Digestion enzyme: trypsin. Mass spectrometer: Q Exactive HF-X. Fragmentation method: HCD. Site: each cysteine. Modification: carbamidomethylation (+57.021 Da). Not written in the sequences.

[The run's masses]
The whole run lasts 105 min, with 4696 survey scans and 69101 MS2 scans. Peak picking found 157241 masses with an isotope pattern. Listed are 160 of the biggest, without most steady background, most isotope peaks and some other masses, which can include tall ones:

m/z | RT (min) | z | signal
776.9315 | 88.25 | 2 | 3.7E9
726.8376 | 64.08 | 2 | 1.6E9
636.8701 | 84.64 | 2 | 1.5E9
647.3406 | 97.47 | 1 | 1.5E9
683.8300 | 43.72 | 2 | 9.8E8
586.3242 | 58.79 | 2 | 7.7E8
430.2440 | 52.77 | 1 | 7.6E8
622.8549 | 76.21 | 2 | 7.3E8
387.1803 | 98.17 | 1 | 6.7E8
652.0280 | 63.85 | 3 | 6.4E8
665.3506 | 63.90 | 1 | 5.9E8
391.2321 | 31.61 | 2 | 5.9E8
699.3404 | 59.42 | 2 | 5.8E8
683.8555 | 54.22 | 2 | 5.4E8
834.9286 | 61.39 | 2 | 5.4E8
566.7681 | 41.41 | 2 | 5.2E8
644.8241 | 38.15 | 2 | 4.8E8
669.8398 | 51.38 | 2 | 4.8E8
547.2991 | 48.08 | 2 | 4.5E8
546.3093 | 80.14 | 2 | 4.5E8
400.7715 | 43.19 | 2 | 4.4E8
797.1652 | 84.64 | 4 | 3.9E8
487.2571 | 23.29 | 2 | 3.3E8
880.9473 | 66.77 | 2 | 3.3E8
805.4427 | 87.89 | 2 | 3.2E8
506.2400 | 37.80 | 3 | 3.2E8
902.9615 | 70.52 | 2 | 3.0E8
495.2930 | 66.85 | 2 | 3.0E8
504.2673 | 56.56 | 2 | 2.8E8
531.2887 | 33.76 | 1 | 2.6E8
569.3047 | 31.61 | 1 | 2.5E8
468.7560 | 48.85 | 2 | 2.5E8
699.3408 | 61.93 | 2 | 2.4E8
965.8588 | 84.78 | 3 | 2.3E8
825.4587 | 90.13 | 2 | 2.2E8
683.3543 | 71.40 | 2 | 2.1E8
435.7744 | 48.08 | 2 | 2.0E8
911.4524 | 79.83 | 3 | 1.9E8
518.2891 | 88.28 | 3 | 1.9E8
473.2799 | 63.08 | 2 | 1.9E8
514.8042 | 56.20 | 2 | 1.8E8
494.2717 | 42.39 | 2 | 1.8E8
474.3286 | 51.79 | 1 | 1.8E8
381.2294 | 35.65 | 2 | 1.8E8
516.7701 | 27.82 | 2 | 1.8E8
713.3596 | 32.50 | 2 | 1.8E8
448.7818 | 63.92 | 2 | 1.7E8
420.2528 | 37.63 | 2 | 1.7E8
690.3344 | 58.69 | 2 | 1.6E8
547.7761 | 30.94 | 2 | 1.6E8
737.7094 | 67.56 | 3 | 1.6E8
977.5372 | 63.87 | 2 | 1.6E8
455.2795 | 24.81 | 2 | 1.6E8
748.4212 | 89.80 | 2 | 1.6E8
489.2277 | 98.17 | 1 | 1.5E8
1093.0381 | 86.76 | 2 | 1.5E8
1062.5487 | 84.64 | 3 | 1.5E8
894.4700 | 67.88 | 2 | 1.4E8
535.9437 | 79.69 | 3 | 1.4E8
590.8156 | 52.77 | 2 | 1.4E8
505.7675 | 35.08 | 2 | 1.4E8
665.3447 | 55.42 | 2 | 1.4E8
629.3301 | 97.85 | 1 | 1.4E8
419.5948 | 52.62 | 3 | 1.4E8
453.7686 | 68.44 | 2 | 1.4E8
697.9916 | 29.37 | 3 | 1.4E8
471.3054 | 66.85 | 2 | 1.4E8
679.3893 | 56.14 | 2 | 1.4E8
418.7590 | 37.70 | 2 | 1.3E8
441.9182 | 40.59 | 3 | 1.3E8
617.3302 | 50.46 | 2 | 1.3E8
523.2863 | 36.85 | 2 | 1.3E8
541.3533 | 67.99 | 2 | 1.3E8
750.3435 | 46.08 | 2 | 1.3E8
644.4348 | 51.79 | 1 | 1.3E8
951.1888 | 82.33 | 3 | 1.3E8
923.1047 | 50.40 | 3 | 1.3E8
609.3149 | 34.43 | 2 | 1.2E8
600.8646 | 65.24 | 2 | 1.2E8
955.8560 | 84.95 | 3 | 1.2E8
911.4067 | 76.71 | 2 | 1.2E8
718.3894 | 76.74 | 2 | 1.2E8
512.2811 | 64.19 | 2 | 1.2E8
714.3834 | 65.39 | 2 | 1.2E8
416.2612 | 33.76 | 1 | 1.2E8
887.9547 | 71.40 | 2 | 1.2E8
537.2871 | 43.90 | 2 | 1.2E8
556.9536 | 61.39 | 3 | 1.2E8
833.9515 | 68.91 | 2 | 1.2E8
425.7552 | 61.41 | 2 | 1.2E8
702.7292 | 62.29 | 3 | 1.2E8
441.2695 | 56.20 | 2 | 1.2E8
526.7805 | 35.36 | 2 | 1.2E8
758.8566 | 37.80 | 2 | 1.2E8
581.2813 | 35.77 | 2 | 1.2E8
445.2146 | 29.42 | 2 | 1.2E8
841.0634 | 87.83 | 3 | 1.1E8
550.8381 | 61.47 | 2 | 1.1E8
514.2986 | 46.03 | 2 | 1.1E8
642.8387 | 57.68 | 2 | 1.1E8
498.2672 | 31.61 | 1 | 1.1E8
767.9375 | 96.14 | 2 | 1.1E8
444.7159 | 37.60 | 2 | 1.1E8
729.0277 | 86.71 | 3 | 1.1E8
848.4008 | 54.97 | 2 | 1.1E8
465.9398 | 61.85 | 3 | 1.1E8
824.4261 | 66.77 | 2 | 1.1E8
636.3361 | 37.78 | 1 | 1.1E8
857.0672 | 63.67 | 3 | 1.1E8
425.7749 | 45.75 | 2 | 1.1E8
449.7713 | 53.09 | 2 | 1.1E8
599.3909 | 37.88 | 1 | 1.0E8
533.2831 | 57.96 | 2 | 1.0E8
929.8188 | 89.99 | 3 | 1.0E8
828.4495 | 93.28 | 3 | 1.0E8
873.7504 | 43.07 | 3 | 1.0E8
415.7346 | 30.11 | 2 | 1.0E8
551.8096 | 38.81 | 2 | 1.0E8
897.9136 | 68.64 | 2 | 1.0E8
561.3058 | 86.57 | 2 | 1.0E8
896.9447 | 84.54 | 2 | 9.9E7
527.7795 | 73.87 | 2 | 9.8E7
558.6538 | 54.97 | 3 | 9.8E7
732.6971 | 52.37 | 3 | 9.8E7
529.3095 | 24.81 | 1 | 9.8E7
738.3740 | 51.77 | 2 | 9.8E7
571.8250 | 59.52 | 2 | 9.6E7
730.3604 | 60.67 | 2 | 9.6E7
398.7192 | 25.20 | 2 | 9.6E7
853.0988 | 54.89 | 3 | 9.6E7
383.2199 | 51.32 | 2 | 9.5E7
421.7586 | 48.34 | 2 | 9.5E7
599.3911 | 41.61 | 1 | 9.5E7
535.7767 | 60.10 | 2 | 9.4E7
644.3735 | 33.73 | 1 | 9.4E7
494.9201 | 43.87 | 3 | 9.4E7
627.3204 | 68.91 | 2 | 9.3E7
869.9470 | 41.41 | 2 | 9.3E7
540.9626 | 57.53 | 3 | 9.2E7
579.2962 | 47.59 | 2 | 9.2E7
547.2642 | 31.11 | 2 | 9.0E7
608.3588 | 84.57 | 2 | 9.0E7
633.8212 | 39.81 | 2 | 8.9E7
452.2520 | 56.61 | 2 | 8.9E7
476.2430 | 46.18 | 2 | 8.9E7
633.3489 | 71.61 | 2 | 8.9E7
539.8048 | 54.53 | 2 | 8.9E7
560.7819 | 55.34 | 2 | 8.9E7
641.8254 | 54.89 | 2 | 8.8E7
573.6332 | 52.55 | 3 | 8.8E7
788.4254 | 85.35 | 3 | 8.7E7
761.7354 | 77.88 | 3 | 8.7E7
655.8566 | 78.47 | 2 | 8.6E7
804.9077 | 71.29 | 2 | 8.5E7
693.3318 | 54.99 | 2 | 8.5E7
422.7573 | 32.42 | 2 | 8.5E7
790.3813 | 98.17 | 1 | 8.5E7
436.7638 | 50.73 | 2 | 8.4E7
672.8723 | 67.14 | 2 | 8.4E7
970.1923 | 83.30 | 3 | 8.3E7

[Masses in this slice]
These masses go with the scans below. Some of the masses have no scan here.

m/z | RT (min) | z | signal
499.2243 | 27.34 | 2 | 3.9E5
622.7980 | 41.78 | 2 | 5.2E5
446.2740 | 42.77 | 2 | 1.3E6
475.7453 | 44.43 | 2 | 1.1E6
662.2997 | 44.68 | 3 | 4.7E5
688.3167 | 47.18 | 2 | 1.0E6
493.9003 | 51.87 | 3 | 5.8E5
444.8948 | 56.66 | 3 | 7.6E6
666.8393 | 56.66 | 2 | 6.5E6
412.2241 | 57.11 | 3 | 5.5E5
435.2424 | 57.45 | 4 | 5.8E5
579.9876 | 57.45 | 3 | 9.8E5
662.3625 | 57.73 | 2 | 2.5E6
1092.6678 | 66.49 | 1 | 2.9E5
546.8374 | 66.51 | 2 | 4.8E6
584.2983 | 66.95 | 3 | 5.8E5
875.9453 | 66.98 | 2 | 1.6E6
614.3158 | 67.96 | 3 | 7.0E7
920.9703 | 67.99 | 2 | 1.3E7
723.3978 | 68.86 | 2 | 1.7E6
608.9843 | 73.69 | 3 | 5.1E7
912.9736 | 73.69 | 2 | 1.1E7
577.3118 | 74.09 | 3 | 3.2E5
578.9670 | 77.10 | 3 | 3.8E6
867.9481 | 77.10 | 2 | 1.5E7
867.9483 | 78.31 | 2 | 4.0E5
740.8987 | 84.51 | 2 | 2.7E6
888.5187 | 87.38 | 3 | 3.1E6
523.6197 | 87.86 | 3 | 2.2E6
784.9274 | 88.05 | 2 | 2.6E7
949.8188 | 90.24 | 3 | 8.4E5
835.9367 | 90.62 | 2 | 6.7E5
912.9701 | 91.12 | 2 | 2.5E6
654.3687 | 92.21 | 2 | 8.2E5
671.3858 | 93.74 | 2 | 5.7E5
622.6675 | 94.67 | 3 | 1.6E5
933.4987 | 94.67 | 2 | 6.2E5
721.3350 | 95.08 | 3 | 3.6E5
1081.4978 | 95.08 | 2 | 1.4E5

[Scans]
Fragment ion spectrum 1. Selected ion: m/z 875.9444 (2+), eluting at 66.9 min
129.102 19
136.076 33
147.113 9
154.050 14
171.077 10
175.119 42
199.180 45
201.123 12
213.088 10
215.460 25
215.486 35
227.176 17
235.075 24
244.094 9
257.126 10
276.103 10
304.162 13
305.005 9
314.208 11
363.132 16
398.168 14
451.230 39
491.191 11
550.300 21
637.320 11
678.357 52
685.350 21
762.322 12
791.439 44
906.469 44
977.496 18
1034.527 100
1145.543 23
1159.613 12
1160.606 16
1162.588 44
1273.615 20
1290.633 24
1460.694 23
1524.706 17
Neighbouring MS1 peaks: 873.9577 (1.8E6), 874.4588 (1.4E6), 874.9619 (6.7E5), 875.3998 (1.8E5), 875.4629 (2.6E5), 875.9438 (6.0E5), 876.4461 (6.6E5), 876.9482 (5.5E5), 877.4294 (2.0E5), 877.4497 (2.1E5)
Fragment annotation:
y1+ +R	175.119
y2+ +E	304.162
y3+ +F	451.230
y4+ +V	550.300
y6+ +GA	678.357
y7+ +I	791.439
y8+ +D	906.469
y9+ +A	977.496
y10+ +G	1034.527
y11+ +Q	1162.588
y12+ +Q	1290.633
y14+ +SM(+15.99)	1524.706
b2+ +II	227.176
b3+ +S	314.208
y12-NH3+	1273.615
a2+	199.180
internal IS	201.123
internal SM(+15.99)	235.075
internal GAD	244.094
internal QQ	257.126
internal M(+15.99)Q	276.103
internal SM(+15.99)Q	363.132
internal SM(+15.99)QQ	491.191
Candidate sequences:
1) IISM(+15.99)QQGADIGAVFER, probability 0.99

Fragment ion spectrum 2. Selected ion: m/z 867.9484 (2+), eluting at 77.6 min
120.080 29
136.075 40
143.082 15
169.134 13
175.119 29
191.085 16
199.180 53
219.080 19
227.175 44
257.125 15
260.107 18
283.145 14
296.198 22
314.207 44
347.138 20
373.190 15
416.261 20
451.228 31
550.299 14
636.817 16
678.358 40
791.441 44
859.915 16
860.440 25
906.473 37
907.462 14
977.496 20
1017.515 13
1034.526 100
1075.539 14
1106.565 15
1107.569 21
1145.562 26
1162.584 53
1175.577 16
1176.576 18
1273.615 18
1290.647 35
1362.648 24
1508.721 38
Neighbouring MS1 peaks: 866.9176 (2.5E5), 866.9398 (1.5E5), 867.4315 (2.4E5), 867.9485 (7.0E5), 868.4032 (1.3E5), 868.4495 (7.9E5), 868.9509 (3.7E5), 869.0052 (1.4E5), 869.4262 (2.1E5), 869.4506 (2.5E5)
Relative to scan 1, the neutral mass is about 15.99 Da lighter. Recurring here: scan 1's y4+, y6+, y7+, y8+, y9+, y10+, y11+ and y12+. Moved by the same mass: scan 1's y14+ to 1508.721.
Fragment annotation:
y1+ +R	175.119
y3+ +FE	451.228
y4+ +V	550.299
y6+ +GA	678.358
y7+ +I	791.441
y8+ +D	906.473
y9+ +A	977.496
y10+ +G	1034.526
y11+ +Q	1162.584
y12+ +Q	1290.647
y14+ +SM	1508.721
b2+ +II	227.175
b3+ +S	314.207
y11-NH3+	1145.562
y12-NH3+	1273.615
y12-H2O++	636.817
b3-H2O+	296.198
a2+	199.180
internal SM-CO	191.085
internal SM	219.080
internal QQ	257.125
internal MQ	260.107
internal SMQ	347.138
F immonium	120.080
Candidate sequences:
1) IISMQQGADIGAVFER, probability 0.99

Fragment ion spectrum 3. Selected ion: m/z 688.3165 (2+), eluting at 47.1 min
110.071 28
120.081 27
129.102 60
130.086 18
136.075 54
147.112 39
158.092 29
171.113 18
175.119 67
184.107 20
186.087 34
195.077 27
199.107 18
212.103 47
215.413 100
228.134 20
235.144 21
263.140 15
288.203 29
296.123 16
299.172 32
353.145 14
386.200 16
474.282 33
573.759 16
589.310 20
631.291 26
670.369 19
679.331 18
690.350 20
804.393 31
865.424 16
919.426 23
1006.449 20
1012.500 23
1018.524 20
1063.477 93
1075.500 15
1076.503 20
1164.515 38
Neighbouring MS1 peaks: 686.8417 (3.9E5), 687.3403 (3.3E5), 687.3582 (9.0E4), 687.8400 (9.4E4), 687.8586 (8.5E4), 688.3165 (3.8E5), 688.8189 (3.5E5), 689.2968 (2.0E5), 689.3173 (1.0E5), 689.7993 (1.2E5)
Fragment annotation:
y1+ +R	175.119
y2+ +I	288.203
y3+ +W	474.282
y4+ +D	589.310
y5+ +T	690.350
y6+ +N	804.393
y7+ +D	919.426
y8+ +S	1006.449
y9+ +G	1063.477
y10+ +T	1164.515
y11++ +P	631.291
b2+ +NP	212.103
y1-NH3+	158.092
y10-H2O++	573.759
b2-NH3+	195.077
b3-NH3+	296.123
b4-NH3+	353.145
a2+	184.107
internal PT-CO	171.113
internal PT	199.107
Candidate sequences:
1) NPTGSDNTDWIR, probability 0.99

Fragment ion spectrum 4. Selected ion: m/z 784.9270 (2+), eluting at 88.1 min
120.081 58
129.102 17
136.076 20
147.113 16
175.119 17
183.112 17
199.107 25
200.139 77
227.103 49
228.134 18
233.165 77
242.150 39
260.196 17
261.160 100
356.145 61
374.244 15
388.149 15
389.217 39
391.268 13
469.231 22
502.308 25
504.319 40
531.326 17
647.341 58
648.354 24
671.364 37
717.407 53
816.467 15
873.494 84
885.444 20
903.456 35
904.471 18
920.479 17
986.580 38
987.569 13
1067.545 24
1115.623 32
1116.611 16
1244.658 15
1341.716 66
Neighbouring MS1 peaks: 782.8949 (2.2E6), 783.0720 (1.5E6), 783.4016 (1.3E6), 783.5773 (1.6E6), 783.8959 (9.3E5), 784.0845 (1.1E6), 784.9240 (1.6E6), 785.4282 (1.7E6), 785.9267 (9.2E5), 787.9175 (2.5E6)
Fragment annotation:
y5+	531.326
y6+ +W	717.407
y7+ +V	816.467
y8+ +G	873.494
y9+ +L	986.580
y10+ +E	1115.623
y11+ +E	1244.658
y12+ +P	1341.716
y12++	671.364
b2+ +NL	228.134
a2+	200.139
internal AAV	242.150
internal PEE	356.145
internal LPEE	469.231
Candidate sequences:
1) NLPEELGVWTAAVR(+14.02), probability 0.25

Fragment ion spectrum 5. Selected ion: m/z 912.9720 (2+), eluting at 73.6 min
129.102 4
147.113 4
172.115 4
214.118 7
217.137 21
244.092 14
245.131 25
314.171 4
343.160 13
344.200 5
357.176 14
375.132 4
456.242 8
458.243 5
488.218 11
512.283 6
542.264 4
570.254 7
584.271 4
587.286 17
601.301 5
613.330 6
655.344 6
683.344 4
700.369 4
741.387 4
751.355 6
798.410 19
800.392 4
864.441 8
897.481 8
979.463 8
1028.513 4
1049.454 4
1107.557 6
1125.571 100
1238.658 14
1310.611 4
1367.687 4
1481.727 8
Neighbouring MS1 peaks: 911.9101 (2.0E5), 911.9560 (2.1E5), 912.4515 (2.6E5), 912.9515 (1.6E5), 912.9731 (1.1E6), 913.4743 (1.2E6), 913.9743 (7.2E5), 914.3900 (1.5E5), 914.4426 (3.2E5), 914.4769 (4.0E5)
Fragment annotation:
y1+ +K	147.113
y4+ +HLD	512.283
y5+ +T	613.330
y7+ +GA	741.387
y8+ +G	798.410
y9+ +V	897.481
y10+ +M	1028.513
y11+ +P	1125.571
y12+ +L	1238.658
y13+ +E	1367.687
y14+ +N	1481.727
b2+ +ML	245.131
b3+ +V	344.200
b4+ +N	458.243
b5+ +E	587.286
b6+ +L	700.369
y1-H2O+	129.102
y11-H2O+	1107.557
b5-NH3+	570.254
b6-NH3+	683.344
a2+	217.137
internal VN	214.118
internal NE	244.092
internal VNE	343.160
internal NEL	357.176
internal LVNE	456.242
Candidate sequences:
1) MLVNELPMVGGATHLDK, probability 0.99

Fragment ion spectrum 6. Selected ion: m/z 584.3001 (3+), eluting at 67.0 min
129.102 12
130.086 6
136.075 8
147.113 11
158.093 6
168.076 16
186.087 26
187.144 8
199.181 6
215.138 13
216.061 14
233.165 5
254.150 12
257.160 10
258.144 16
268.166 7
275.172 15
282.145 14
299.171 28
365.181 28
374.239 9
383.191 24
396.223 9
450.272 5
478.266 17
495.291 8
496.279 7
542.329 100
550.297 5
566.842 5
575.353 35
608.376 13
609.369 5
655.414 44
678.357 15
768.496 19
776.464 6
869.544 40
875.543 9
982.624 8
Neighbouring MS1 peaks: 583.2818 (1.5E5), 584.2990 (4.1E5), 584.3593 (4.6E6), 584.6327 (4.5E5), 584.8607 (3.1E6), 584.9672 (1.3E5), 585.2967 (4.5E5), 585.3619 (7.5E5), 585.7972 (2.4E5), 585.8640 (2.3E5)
Fragment annotation:
y4+	550.297
y6+ +GA	678.357
y7++ +I	396.223
y1-NH3+	158.093
a2+	199.181
Candidate sequences:
1) IISM(+15.99)QQGADIGAVFER, probability 0.60

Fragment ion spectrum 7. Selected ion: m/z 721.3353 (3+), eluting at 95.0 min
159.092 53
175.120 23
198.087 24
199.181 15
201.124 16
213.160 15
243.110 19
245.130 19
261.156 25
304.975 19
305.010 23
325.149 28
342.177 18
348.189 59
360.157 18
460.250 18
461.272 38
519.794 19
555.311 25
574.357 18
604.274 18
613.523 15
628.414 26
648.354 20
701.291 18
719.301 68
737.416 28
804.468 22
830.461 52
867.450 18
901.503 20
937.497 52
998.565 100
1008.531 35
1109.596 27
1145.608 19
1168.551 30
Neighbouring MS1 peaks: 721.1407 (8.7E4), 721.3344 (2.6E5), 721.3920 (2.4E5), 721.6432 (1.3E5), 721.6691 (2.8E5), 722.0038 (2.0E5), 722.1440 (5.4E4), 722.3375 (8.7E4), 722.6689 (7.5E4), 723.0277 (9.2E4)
Fragment annotation:
y2+ +NK	261.156
y3+ +S	348.189
y4+ +I	461.272
y5+ +L	574.357
y6+ +Y	737.416
y8+ +AE	937.497
y9+ +A	1008.531
b2+ +QN	243.110
b3+ +V	342.177
b5+ +FD	604.274
b6+ +D	719.301
y8-H2O++	460.250
b3-NH3+	325.149
b6-H2O+	701.291
internal IS	201.124
Candidate sequences:
1) QNVFDDFQCAAEYLISNK, probability 0.99

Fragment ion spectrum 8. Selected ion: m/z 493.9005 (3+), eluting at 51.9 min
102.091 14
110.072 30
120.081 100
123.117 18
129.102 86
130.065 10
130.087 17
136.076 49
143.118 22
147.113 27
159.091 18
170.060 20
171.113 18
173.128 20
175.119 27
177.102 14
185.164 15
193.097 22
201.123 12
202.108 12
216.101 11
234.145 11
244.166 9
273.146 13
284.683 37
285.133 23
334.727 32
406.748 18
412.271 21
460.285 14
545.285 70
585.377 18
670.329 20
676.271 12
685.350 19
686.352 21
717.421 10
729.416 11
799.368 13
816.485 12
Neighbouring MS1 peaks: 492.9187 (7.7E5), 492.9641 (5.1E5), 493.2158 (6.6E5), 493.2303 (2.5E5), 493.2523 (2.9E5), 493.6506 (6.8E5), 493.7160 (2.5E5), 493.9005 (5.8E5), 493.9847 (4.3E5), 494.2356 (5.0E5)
Fragment annotation:
y1+ +R	175.119
y4+ +PLC	545.285
y4++	273.146
b2+ +FH	285.133
b5+ +EFD	676.271
H immonium	110.072
F immonium	120.081
Candidate sequences:
1) FHEFDMKPLCR, probability 0.90

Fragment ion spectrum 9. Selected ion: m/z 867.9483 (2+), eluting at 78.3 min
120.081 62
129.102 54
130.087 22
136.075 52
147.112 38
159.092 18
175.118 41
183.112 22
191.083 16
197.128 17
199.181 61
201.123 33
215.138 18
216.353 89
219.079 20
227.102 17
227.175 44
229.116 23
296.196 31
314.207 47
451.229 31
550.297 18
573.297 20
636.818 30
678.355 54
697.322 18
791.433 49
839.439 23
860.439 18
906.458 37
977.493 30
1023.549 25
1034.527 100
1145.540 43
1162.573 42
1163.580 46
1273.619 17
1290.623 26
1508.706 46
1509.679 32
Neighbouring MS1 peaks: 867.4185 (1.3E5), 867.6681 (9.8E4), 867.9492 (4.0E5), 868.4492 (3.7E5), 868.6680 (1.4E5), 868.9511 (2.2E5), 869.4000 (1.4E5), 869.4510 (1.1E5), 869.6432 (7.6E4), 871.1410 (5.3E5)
Same precursor as scan 2. The peaks in common include scan 2's y6+, y7+, y8+, y9+, y10+, y11+, y12+ and y14+.
Fragment annotation:
y1+ +R	175.118
y3+ +FE	451.229
y4+ +V	550.297
y6+ +GA	678.355
y7+ +I	791.433
y8+ +D	906.458
y9+ +A	977.493
y10+ +G	1034.527
y11+ +Q	1162.573
y12+ +Q	1290.623
y14+ +SM	1508.706
b2+ +II	227.175
b3+ +S	314.207
b5+ +MQ	573.297
y11-NH3+	1145.540
y12-NH3+	1273.619
y12-H2O++	636.818
b3-H2O+	296.196
a2+	199.181
internal IS-H2O	183.112
internal SM-CO	191.083
internal IS	201.123
internal SM	219.079
internal DI	229.116
F immonium	120.081
y11+ isotope	1163.580
Candidate sequences:
1) IISMQQGADIGAVFER, probability 0.99

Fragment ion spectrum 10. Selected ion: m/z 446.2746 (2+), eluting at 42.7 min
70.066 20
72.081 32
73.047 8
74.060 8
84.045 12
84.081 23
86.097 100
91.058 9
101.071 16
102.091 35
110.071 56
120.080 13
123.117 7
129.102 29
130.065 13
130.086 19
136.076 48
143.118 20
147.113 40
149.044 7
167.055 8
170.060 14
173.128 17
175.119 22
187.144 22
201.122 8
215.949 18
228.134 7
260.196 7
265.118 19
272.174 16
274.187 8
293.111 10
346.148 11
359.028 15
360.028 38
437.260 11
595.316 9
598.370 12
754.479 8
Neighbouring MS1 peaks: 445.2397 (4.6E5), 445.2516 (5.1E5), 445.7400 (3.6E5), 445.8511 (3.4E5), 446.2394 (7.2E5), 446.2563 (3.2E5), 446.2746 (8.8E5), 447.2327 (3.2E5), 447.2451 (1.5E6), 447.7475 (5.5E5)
Fragment annotation:
y1+ +K	147.113
y2+ +L	260.196
y7+	754.479
y1-H2O+	129.102
y1-NH3+	130.086
precursor-H2O++	437.260
P immonium	70.066
K-NH3 immonium	84.081
L/I immonium	86.097
H immonium	110.071
Candidate sequences:
1) HPNIIGLK, probability 0.55

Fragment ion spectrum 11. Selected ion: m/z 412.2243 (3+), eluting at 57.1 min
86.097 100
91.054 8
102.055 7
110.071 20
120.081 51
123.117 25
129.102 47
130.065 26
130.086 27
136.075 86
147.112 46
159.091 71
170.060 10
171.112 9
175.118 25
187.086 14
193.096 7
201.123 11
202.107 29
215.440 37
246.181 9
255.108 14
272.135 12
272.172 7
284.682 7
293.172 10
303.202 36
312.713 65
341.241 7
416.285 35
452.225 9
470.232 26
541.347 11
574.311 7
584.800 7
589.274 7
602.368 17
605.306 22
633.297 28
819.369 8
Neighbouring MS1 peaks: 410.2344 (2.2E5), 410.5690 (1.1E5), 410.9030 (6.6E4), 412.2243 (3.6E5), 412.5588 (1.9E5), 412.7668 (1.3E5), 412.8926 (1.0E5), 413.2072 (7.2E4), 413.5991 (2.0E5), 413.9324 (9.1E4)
Fragment annotation:
y1+ +K	147.112
y2+ +V	246.181
y3+ +G	303.202
y4+ +L	416.285
y5+ +W	602.368
b2+ +DR	272.135
b4+ +PT	470.232
b5+ +Y	633.297
b6+ +W	819.369
y1-H2O+	129.102
y1-NH3+	130.086
y5-NH3++	293.172
b2-NH3+	255.108
b4-H2O+	452.225
a5+	605.306
internal LG	171.112
L/I immonium	86.097
Y immonium	136.075
W immonium	159.091
Candidate sequences:
1) DRPTYWLGVK, probability 0.99

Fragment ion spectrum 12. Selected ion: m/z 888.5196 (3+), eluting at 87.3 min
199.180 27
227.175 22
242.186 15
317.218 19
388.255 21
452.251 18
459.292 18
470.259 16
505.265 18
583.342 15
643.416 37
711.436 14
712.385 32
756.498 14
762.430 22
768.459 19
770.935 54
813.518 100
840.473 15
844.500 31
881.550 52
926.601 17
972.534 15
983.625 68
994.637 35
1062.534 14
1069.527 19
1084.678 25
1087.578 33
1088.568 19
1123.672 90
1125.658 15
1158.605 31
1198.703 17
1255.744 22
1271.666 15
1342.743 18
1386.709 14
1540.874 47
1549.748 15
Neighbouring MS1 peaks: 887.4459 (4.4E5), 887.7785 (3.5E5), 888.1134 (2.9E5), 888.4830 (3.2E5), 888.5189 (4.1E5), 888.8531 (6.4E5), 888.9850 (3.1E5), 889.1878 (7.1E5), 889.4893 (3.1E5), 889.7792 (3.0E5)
Fragment annotation:
y3+ +AVK	317.218
y4+ +A	388.255
y5+ +A	459.292
y7+ +AL	643.416
y8+ +L	756.498
y9+ +G	813.518
y10+ +I	926.601
y11+ +G	983.625
y12+ +T	1084.678
y13+ +N	1198.703
y14+ +G	1255.744
y15+ +S	1342.743
y17+ +PT	1540.874
y17++	770.935
b8+	768.459
b9+ +L	881.550
b10+ +I	994.637
b11+ +E	1123.672
y17-NH3++	762.430
internal IL-CO	199.180
internal IL	227.175
internal LK	242.186
internal PGTTL	470.259
internal PGTTLI	583.342
Candidate sequences:
1) GILKPGTTLIEPTSGNTGIGLALAAAVK, probability 0.99

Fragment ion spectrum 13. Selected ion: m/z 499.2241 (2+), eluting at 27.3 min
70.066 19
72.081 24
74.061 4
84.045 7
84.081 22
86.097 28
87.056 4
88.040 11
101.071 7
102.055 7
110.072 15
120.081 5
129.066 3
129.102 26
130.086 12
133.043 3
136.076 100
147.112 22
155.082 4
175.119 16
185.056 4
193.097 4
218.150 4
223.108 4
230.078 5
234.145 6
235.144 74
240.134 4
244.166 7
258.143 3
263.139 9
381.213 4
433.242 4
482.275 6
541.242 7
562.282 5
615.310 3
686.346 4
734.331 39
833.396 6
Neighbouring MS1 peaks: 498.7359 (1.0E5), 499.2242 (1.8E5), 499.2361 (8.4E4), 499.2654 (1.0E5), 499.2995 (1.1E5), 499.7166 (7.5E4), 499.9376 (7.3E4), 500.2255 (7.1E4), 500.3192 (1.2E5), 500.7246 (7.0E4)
Fragment annotation:
y1+ +K	147.112
y2+ +A	218.150
y3+ +Y	381.213
y4+ +C	541.242
b2+ +DN	230.078
y1-H2O+	129.102
y1-NH3+	130.086
a1+	88.040
K-NH3 immonium	84.081
L/I immonium	86.097
N immonium	87.056
C(cam) immonium	133.043
Y immonium	136.076
Candidate sequences:
1) DNNICYAK, probability 0.85

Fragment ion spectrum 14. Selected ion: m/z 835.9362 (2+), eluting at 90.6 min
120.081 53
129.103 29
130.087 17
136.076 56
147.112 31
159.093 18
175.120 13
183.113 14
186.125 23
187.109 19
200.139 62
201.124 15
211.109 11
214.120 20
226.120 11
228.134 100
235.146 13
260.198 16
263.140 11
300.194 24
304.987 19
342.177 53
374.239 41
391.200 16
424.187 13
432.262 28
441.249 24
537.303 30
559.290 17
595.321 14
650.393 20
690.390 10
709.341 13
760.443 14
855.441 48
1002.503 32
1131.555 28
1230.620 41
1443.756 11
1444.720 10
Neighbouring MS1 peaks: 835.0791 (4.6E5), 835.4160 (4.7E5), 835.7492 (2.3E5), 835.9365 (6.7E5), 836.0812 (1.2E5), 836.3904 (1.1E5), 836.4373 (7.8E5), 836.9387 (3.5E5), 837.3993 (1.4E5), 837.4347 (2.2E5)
Fragment annotation:
y1+ +K	147.112
y3+ +WV	432.262
y4+ +Y	595.321
y6+ +PY	855.441
y7+ +F	1002.503
y8+ +E	1131.555
y9+ +V	1230.620
b2+ +NL	228.134
b3+ +N	342.177
b4+ +V	441.249
y1-H2O+	129.103
y1-NH3+	130.087
b2-NH3+	211.109
a2+	200.139
internal NV-CO	186.125
internal NV	214.120
internal PYY	424.187
F immonium	120.081
Y immonium	136.076
W immonium	159.093
Candidate sequences:
1) NLNVVEFPYYWVK, probability 0.99

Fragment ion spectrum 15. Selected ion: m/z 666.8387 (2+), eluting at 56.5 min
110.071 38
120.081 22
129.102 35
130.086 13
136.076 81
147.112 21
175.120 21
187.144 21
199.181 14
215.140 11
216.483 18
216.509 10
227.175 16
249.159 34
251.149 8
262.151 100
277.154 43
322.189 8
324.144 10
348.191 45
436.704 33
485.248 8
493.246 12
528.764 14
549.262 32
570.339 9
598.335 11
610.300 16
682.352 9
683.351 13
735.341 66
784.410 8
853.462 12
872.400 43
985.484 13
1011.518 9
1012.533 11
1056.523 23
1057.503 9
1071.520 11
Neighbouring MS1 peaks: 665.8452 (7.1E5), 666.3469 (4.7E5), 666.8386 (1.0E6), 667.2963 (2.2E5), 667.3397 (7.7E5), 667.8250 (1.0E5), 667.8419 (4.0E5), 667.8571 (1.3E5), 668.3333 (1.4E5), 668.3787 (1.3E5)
Fragment annotation:
y1+ +R	175.120
y2+ +S	262.151
y5+ +ATD	549.262
y6+ +W	735.341
y7+ +H	872.400
y7++	436.704
y8+ +L	985.484
y8++	493.246
y9+ +A	1056.523
y9++	528.764
y10++ +Y	610.300
b2+ +IY	277.154
b3+ +A	348.191
b5+ +LH	598.335
b6+ +W	784.410
b9+ +ATD	1071.520
a2+	249.159
a5+	570.339
internal LH	251.149
internal ALH	322.189
internal HW	324.144
internal YALH	485.248
H immonium	110.071
Y immonium	136.076
Candidate sequences:
1) IYALHWATDSR, probability 0.99

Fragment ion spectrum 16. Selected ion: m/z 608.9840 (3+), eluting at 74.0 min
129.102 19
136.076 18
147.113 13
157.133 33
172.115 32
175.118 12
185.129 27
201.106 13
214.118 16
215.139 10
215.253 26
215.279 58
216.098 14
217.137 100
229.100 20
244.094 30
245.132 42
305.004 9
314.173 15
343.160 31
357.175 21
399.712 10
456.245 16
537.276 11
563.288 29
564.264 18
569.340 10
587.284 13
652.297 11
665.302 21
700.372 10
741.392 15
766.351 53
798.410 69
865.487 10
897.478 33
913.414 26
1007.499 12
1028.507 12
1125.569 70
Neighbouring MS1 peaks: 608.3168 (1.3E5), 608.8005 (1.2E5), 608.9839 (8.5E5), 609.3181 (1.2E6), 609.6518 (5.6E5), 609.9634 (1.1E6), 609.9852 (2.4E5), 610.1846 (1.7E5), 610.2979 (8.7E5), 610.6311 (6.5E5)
The same neutral mass as scan 5, in a different charge state and at about the same time. Shared peaks include that scan's b5+, b6+, y1+, y7+, y8+, y9+, y10+ and y11+.
Fragment annotation:
y1+ +K	147.113
y7+	741.392
y8+ +G	798.410
y8++	399.712
y9+ +V	897.478
y10+ +M	1028.507
y11+ +P	1125.569
y11++	563.288
b2+ +ML	245.132
b5+ +VNE	587.284
b6+ +L	700.372
y1-H2O+	129.102
a2+	217.137
internal PM-CO	201.106
internal VN	214.118
internal NE-CO	216.098
internal PM	229.100
internal NE	244.094
internal VNE	343.160
internal NEL	357.175
internal LVNE	456.245
Candidate sequences:
1) MLVNELPMVGGATHLDK, probability 0.99

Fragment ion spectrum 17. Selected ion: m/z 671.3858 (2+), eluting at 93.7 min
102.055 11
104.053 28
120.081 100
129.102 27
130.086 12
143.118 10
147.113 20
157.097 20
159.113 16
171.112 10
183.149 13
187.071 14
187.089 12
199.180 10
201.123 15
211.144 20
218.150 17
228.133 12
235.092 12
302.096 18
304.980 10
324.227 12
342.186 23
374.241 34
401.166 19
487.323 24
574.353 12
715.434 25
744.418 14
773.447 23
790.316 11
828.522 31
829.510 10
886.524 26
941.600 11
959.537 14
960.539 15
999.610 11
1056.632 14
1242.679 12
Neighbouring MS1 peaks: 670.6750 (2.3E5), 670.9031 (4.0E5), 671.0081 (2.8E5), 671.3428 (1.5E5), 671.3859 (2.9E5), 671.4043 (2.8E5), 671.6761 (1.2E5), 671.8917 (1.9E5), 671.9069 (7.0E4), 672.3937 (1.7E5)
Fragment annotation:
y1+ +K	147.113
y3+ +NI	374.241
y4+ +L	487.323
y6+ +DL	715.434
y7+ +L	828.522
y8+ +I	941.600
y9+ +D	1056.632
b2+ +VG	157.097
b4+ +ED	401.166
y1-NH3+	130.086
a2+	129.102
internal GED	302.096
E immonium	102.055
Candidate sequences:
1) VGEDILDLLNIK, probability 0.99

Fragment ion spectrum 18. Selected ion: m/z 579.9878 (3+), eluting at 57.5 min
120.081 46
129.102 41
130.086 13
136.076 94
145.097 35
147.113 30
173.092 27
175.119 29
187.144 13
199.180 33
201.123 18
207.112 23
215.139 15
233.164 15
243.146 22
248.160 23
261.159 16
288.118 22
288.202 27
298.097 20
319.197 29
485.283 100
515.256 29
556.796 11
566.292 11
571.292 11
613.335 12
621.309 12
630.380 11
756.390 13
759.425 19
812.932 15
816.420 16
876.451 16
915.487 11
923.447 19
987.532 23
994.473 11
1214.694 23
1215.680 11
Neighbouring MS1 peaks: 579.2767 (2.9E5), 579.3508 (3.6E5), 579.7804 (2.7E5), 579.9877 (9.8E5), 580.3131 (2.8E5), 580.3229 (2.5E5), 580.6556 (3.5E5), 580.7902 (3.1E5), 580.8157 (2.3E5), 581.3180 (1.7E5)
Fragment annotation:
y1+ +R	175.119
y4+ +PVN	485.283
y4++	243.146
y7+ +DYL	876.451
y10+ +PLK	1214.694
y12++ +CH	756.390
y13++ +L	812.932
b5+	621.309
y8-NH3+	987.532
a2+	199.180
Y immonium	136.076
Candidate sequences:
1) ILCHPLKDYLPVNR, probability 0.99

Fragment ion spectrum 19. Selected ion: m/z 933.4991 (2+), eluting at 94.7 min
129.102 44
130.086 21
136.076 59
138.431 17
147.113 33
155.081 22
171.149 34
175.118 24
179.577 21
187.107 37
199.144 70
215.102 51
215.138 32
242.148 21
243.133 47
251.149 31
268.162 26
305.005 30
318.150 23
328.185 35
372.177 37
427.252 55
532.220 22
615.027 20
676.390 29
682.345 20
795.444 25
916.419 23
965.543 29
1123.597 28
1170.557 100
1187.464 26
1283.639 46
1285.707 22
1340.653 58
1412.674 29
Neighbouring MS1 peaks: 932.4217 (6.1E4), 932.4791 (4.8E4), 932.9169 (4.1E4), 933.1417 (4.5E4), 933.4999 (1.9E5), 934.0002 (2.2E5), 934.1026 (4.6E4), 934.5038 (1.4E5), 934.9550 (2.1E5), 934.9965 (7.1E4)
Fragment annotation:
y1+ +K	147.113
y6+	682.345
y7+ +L	795.444
y9+ +GI	965.543
y11+ +GT	1123.597
y12+ +C	1283.639
y13+ +G	1340.653
b2+ +VV	199.144
b4+ +LD	427.252
y1-H2O+	129.102
y1-NH3+	130.086
a2+	171.149
internal VLD	328.185
Candidate sequences:
1) VVLDVGCGTGILSMFAVK, probability 0.90

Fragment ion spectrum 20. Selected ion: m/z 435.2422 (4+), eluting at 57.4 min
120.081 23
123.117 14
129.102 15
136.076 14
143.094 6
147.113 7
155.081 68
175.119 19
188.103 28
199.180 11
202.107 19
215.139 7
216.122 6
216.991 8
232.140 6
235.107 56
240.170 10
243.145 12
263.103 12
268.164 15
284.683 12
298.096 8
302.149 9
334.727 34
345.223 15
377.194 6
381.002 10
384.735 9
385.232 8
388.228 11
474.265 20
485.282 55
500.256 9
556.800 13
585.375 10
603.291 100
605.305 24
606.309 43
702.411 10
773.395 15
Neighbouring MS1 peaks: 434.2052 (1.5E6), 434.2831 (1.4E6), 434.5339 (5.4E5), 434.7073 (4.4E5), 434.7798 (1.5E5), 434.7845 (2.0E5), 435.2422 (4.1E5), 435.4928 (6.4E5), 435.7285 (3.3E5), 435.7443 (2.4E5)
Same neutral mass as scan 18, at another charge and at about the same time. The peaks in common include scan 18's y1+, y4+ and y4++.
Fragment annotation:
y1+ +R	175.119
y3+ +VN	388.228
y4+ +P	485.282
y4++	243.145
a2+	199.180
Y immonium	136.076
Candidate sequences:
1) ILCHPLKDYLPVNR, probability 0.60

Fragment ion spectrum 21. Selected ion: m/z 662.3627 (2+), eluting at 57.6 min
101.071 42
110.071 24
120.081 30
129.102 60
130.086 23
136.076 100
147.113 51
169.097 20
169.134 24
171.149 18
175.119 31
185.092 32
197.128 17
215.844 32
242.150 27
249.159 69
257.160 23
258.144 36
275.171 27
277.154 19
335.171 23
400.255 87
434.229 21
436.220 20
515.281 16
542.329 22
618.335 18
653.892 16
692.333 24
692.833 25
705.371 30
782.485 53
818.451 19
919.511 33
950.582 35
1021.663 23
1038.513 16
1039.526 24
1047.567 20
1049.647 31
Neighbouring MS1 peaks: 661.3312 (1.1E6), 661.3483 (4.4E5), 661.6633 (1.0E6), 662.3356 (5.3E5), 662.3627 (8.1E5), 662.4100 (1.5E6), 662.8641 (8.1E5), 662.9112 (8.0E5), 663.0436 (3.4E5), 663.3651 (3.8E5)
Fragment annotation:
y1+ +K	147.113
y4+ +SAE	434.229
y6+ +AI	618.335
y7+ +S	705.371
y8+ +L	818.451
y9+ +T	919.511
y10+ +Q	1047.567
b2+ +YL	277.154
y1-H2O+	129.102
y1-NH3+	130.086
y2-H2O+	258.144
y10-H2O++	515.281
a2+	249.159
Q immonium	101.071
Y immonium	136.076
Candidate sequences:
1) YLQTLSAISAEK, probability 0.99

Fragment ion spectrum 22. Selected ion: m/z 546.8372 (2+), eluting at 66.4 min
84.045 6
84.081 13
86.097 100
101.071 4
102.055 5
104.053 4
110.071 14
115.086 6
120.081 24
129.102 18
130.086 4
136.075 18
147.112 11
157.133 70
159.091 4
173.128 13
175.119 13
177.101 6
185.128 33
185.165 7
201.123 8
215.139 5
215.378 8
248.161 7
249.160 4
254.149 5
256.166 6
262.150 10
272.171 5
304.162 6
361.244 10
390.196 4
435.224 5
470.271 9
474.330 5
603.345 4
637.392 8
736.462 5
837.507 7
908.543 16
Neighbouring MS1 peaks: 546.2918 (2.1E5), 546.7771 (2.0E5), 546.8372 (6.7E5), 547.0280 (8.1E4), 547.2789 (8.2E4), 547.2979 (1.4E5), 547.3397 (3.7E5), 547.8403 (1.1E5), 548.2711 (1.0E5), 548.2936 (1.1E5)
Fragment annotation:
y1+ +K	147.112
y2+ +T	248.161
y3+ +L	361.244
y4+ +I	474.330
y5+ +Y	637.392
y6+ +V	736.462
y7+ +T	837.507
y8+ +A	908.543
b2+ +AI	185.128
b3+ +A	256.166
y1-H2O+	129.102
y1-NH3+	130.086
a2+	157.133
internal TV-CO	173.128
internal TV	201.123
internal LT	215.139
internal ATVY	435.224
K-NH3 immonium	84.081
L/I immonium	86.097
Y immonium	136.075
Candidate sequences:
1) AIATVYILTK, probability 0.99

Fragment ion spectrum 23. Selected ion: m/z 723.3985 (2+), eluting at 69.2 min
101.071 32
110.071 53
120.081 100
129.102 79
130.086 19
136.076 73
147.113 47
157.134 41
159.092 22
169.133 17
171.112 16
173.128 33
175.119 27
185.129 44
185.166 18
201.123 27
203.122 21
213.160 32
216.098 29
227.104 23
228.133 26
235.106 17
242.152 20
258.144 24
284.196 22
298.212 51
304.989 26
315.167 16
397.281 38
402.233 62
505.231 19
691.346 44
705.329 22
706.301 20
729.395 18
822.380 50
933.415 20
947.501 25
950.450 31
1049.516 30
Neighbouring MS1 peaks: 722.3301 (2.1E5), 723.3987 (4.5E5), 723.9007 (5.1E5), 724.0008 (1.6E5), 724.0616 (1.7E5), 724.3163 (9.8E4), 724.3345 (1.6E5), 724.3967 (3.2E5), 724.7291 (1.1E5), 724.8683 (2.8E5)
Fragment annotation:
y1+ +K	147.113
y4+ +PSA	402.233
y7+ +GMT	691.346
y8+ +M	822.380
y9+ +Q	950.450
y10+ +V	1049.516
b2+ +AI	185.129
b3+ +I	298.212
b4+ +V	397.281
y1-H2O+	129.102
y1-NH3+	130.086
y2-NH3+	201.123
y9-NH3+	933.415
a2+	157.134
Q immonium	101.071
Candidate sequences:
1) AIIVVQMGMTPSAK, probability 0.99

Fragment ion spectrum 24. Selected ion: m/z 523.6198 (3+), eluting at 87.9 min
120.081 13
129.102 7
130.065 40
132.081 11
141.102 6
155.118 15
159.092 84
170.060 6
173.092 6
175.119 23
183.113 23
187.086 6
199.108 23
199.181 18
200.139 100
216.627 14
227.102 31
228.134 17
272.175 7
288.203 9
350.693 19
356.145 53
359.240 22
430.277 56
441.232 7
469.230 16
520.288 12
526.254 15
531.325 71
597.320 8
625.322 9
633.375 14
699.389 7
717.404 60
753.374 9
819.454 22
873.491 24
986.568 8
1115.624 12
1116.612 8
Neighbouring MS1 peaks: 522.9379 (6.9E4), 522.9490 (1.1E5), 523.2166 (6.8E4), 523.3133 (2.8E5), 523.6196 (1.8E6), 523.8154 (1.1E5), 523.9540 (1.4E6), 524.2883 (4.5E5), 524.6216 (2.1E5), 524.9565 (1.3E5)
Fragment annotation:
y2+ +VR(+14.02)	288.203
y3+ +A	359.240
y4+ +A	430.277
y5+ +T	531.325
y6+ +W	717.404
y8+ +GV	873.491
y9+ +L	986.568
y10+ +E	1115.624
b2+ +NL	228.134
b7+	753.374
y6-H2O+	699.389
y6-NH3++	350.693
a2+	200.139
internal TA	173.092
internal PE-CO	199.108
internal PE	227.102
internal PEE	356.145
internal LPEE	469.230
internal PEELG	526.254
internal PEELGV	625.322
W immonium	159.092
Candidate sequences:
1) NLPEELGVWTAAVR(+14.02), probability 0.45

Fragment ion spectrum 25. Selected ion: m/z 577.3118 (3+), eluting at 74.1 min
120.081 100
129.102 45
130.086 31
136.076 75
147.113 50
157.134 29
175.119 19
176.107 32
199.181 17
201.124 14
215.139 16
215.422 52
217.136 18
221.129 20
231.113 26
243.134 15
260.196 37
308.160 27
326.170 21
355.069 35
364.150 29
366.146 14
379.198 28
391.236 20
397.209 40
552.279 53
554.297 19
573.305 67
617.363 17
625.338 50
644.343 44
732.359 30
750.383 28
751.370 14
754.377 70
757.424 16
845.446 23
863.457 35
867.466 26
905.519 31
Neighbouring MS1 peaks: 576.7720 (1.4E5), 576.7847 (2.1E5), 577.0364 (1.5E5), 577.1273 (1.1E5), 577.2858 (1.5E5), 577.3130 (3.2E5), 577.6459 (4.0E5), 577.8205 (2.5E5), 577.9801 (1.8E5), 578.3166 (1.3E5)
Fragment annotation:
y1+ +K	147.113
y2+ +I	260.196
y3+ +M	391.236
y4+ +Y	554.297
y5+ +A	625.338
y6+ +E	754.377
y7+ +I	867.466
b5+	552.279
b7+ +PT	750.383
b8+ +L	863.457
y1-H2O+	129.102
y1-NH3+	130.086
b7-H2O+	732.359
b8-H2O+	845.446
a2+	157.134
internal TL	215.139
internal LE	243.134
internal EAY	364.150
internal AYM	366.146
Y immonium	136.076
Candidate sequences:
1) ALEHTPTLIEAYMIK, probability 0.99

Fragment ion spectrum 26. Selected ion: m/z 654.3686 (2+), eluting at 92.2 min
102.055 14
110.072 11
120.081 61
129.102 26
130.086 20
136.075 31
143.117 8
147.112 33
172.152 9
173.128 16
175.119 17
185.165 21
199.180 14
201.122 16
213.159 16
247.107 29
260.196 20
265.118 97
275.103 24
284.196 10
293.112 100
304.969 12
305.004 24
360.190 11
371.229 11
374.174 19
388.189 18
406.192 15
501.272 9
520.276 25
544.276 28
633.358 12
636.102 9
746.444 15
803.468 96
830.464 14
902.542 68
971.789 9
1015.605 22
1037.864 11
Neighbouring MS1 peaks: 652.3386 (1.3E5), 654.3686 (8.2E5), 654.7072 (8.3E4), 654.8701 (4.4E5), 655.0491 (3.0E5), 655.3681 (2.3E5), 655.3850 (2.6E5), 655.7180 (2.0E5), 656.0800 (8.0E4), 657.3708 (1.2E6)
Fragment annotation:
y1+ +K	147.112
y2+ +I	260.196
y4+ +ME	520.276
y5+ +L	633.358
y6+ +L	746.444
y7+ +G	803.468
y8+ +V	902.542
y9+ +I	1015.605
b2+ +EY	293.112
b3+ +I	406.192
y1-H2O+	129.102
y1-NH3+	130.086
y3-H2O+	371.229
b2-H2O+	275.103
b3-H2O+	388.189
b5-H2O+	544.276
a1+	102.055
a2+	265.118
internal IV-CO	185.165
internal IV	213.159
internal GLL	284.196
internal LME	374.174
Y immonium	136.075
Candidate sequences:
1) EYIVGLLMEIK, probability 0.99

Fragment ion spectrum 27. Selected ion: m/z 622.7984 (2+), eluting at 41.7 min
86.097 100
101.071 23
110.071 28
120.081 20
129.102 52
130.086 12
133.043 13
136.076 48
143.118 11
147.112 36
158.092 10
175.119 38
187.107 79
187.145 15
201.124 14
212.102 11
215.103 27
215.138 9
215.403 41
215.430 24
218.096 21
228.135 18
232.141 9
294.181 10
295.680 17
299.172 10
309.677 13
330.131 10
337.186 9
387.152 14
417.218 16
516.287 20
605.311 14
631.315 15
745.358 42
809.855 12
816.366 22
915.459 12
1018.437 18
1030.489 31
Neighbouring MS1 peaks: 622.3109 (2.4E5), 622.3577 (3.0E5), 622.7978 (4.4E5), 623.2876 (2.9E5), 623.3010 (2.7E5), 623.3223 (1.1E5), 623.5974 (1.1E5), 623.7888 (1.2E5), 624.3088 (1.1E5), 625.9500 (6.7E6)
Fragment annotation:
y1+ +R	175.119
y2+ +G	232.141
y4+ +NA	417.218
y5+ +V	516.287
y6+ +D	631.315
y7+ +N	745.358
y9+ +GL	915.459
y10+ +D	1030.489
b2+ +DV	215.103
b3+ +D	330.131
b4+ +G	387.152
y1-NH3+	158.092
a2+	187.107
internal LN	228.135
L/I immonium	86.097
Candidate sequences:
1) DVDGLNDVNAGR, probability 0.99

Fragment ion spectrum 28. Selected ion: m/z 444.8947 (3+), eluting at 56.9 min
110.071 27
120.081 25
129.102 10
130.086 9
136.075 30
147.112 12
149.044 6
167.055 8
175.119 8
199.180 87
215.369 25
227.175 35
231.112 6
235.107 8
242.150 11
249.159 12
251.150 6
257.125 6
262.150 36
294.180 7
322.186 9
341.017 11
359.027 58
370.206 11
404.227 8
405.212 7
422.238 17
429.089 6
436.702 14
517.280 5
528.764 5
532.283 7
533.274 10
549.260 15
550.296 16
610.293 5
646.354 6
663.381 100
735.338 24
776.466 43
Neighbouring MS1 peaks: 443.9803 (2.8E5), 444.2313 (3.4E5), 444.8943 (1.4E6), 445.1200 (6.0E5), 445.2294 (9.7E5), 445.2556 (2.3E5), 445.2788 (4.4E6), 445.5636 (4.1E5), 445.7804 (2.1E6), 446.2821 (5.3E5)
The same neutral mass as scan 15, in a different charge state and at about the same time. The peaks in common include scan 15's y1+, y2+, y5+, y6+, y7++, y9++ and y10++.
Fragment annotation:
y1+ +R	175.119
y2+ +S	262.150
y5+ +ATD	549.260
y6+ +W	735.338
y7++ +H	436.702
y9++ +AL	528.764
y10++ +Y	610.293
a2+	249.159
internal ALH	322.186
H immonium	110.071
Y immonium	136.075
Candidate sequences:
1) IYALHWATDSR, probability 0.99

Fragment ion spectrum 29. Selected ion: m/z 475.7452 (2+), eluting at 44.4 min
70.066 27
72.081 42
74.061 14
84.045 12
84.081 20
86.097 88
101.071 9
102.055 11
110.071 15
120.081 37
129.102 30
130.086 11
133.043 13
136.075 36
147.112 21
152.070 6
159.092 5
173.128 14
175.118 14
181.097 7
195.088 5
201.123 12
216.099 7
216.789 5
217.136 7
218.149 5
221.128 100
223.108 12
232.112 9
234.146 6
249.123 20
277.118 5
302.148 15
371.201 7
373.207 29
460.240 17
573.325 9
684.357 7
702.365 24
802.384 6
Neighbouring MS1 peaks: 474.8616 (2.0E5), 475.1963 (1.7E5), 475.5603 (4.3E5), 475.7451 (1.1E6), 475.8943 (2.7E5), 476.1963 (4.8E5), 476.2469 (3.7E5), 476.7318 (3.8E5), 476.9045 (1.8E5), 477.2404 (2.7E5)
Fragment annotation:
y1+ +K	147.112
y3+ +PE	373.207
y4+ +S	460.240
y5+ +I	573.325
y6+ +E	702.365
b2+ +TF	249.123
y1-H2O+	129.102
y1-NH3+	130.086
y6-H2O+	684.357
a1+	74.061
a2+	221.128
internal IS-CO	173.128
internal IS	201.123
internal FE	277.118
P immonium	70.066
E-H2O immonium	84.045
K-NH3 immonium	84.081
L/I immonium	86.097
E immonium	102.055
F immonium	120.081
Candidate sequences:
1) TFEISPEK, probability 0.99

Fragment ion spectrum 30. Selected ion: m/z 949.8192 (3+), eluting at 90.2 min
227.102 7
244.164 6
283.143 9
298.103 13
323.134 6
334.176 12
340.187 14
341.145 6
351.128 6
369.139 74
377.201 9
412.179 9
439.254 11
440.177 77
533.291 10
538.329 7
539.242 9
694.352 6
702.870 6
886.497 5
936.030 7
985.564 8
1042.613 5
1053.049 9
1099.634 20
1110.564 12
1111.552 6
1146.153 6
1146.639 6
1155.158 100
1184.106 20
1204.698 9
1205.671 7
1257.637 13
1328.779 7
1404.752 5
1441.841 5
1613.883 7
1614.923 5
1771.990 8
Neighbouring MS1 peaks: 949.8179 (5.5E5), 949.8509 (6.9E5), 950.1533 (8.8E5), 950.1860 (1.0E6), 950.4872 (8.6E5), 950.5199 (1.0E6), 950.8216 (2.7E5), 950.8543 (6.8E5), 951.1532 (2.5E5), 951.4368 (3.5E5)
Fragment annotation:
y3+ +TEK	377.201
y5+ +GV	533.291
y12+	1404.752
y12++	702.870
y18++	1053.049
y19++ +D	1110.564
y20++ +F	1184.106
y21++ +F	1257.637
b3+ +GLY	334.176
y12-NH3++	694.352
Candidate sequences:
1) GLYFFDNSFRPVPLEQQYIGVTEK, probability 0.90

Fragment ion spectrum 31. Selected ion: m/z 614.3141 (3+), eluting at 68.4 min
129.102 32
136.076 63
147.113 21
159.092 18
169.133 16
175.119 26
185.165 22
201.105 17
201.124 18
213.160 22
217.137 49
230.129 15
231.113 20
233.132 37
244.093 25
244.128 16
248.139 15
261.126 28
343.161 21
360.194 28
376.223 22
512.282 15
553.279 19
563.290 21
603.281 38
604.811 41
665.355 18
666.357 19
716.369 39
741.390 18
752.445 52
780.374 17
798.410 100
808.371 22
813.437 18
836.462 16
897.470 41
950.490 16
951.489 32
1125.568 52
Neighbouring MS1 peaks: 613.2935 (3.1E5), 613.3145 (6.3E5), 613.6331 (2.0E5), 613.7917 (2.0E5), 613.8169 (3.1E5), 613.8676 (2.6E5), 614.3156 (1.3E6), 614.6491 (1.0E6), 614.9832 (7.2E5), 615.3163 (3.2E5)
Against scan 16, the neutral mass is about 15.99 Da heavier. Recurring here: that scan's y1+, y7+, y8+, y9+, y11+ and y11++. Moved by the same mass: that scan's b2+ to 261.126, b5+ to 603.281, b6+ to 716.369.
Fragment annotation:
y1+ +K	147.113
y4+ +HLD	512.282
y7+ +GAT	741.390
y8+ +G	798.410
y9+ +V	897.470
y11+ +PM	1125.568
y11++	563.290
b2+ +M(+15.99)L	261.126
b3+ +V	360.194
b5+ +NE	603.281
b6+ +L	716.369
y1-H2O+	129.102
y2-H2O+	244.128
y6-H2O+	666.357
a2+	233.132
internal LV-CO	185.165
internal LV	213.160
internal NE	244.093
internal VNE	343.161
Candidate sequences:
1) M(+15.99)LVNELPMVGGATHLDK, probability 0.99

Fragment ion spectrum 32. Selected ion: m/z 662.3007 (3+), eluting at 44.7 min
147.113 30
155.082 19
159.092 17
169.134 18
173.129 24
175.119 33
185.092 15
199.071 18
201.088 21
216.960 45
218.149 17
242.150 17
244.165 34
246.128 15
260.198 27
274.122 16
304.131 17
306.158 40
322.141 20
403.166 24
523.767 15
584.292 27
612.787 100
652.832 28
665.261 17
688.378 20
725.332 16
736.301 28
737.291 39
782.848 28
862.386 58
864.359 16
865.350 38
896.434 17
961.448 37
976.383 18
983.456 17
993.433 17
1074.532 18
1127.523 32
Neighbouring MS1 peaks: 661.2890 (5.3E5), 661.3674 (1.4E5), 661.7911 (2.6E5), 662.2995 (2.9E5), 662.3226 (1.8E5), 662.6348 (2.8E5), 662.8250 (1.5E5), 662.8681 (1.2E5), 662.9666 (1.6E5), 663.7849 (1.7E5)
Fragment annotation:
y1+ +R	175.119
y5+	584.292
y7+ +YD	862.386
y8+ +V	961.448
y9+ +L	1074.532
y12++ +SCQ	725.332
y13++ +D	782.848
b3+ +YGT	322.141
b3-H2O+	304.131
Candidate sequences:
1) YGTVDSCQLVYDHQSGR, probability 0.99

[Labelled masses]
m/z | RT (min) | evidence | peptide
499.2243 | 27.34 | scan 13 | DNNICYAK
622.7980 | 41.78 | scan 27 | DVDGLNDVNAGR
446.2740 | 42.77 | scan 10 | HPNIIGLK (uncertain)
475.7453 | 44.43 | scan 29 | TFEISPEK
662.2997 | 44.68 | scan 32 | YGTVDSCQLVYDHQSGR
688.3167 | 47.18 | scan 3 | NPTGSDNTDWIR
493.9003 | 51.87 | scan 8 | FHEFDMKPLCR
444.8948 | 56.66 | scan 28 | IYALHWATDSR
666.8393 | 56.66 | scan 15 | IYALHWATDSR
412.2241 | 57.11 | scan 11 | DRPTYWLGVK
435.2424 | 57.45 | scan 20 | ILCHPLKDYLPVNR (uncertain)
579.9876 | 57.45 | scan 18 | ILCHPLKDYLPVNR
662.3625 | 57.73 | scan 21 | YLQTLSAISAEK
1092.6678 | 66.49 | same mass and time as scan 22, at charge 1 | AIATVYILTK
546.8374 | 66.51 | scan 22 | AIATVYILTK
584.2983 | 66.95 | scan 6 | IISM(+15.99)QQGADIGAVFER (uncertain)
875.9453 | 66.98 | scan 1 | IISM(+15.99)QQGADIGAVFER
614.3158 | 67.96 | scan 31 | M(+15.99)LVNELPMVGGATHLDK
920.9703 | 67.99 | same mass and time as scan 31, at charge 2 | M(+15.99)LVNELPMVGGATHLDK
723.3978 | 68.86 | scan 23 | AIIVVQMGMTPSAK
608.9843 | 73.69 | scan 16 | MLVNELPMVGGATHLDK
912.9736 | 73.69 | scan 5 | MLVNELPMVGGATHLDK
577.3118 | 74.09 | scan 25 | ALEHTPTLIEAYMIK
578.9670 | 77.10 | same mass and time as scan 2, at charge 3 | IISMQQGADIGAVFER
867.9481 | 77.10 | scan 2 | IISMQQGADIGAVFER
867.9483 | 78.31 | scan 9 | IISMQQGADIGAVFER
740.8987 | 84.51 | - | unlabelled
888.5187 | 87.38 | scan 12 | GILKPGTTLIEPTSGNTGIGLALAAAVK
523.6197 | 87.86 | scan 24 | NLPEELGVWTAAVR(+14.02) (only a guess)
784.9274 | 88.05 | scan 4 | NLPEELGVWTAAVR(+14.02) (only a guess)
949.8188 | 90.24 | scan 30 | GLYFFDNSFRPVPLEQQYIGVTEK
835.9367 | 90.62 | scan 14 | NLNVVEFPYYWVK
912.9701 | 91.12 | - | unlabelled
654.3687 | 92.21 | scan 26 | EYIVGLLMEIK
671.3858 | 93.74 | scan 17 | VGEDILDLLNIK
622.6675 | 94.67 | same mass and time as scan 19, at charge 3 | VVLDVGCGTGILSMFAVK
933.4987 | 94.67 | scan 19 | VVLDVGCGTGILSMFAVK
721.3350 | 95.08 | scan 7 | QNVFDDFQCAAEYLISNK
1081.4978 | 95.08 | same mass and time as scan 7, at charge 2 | QNVFDDFQCAAEYLISNK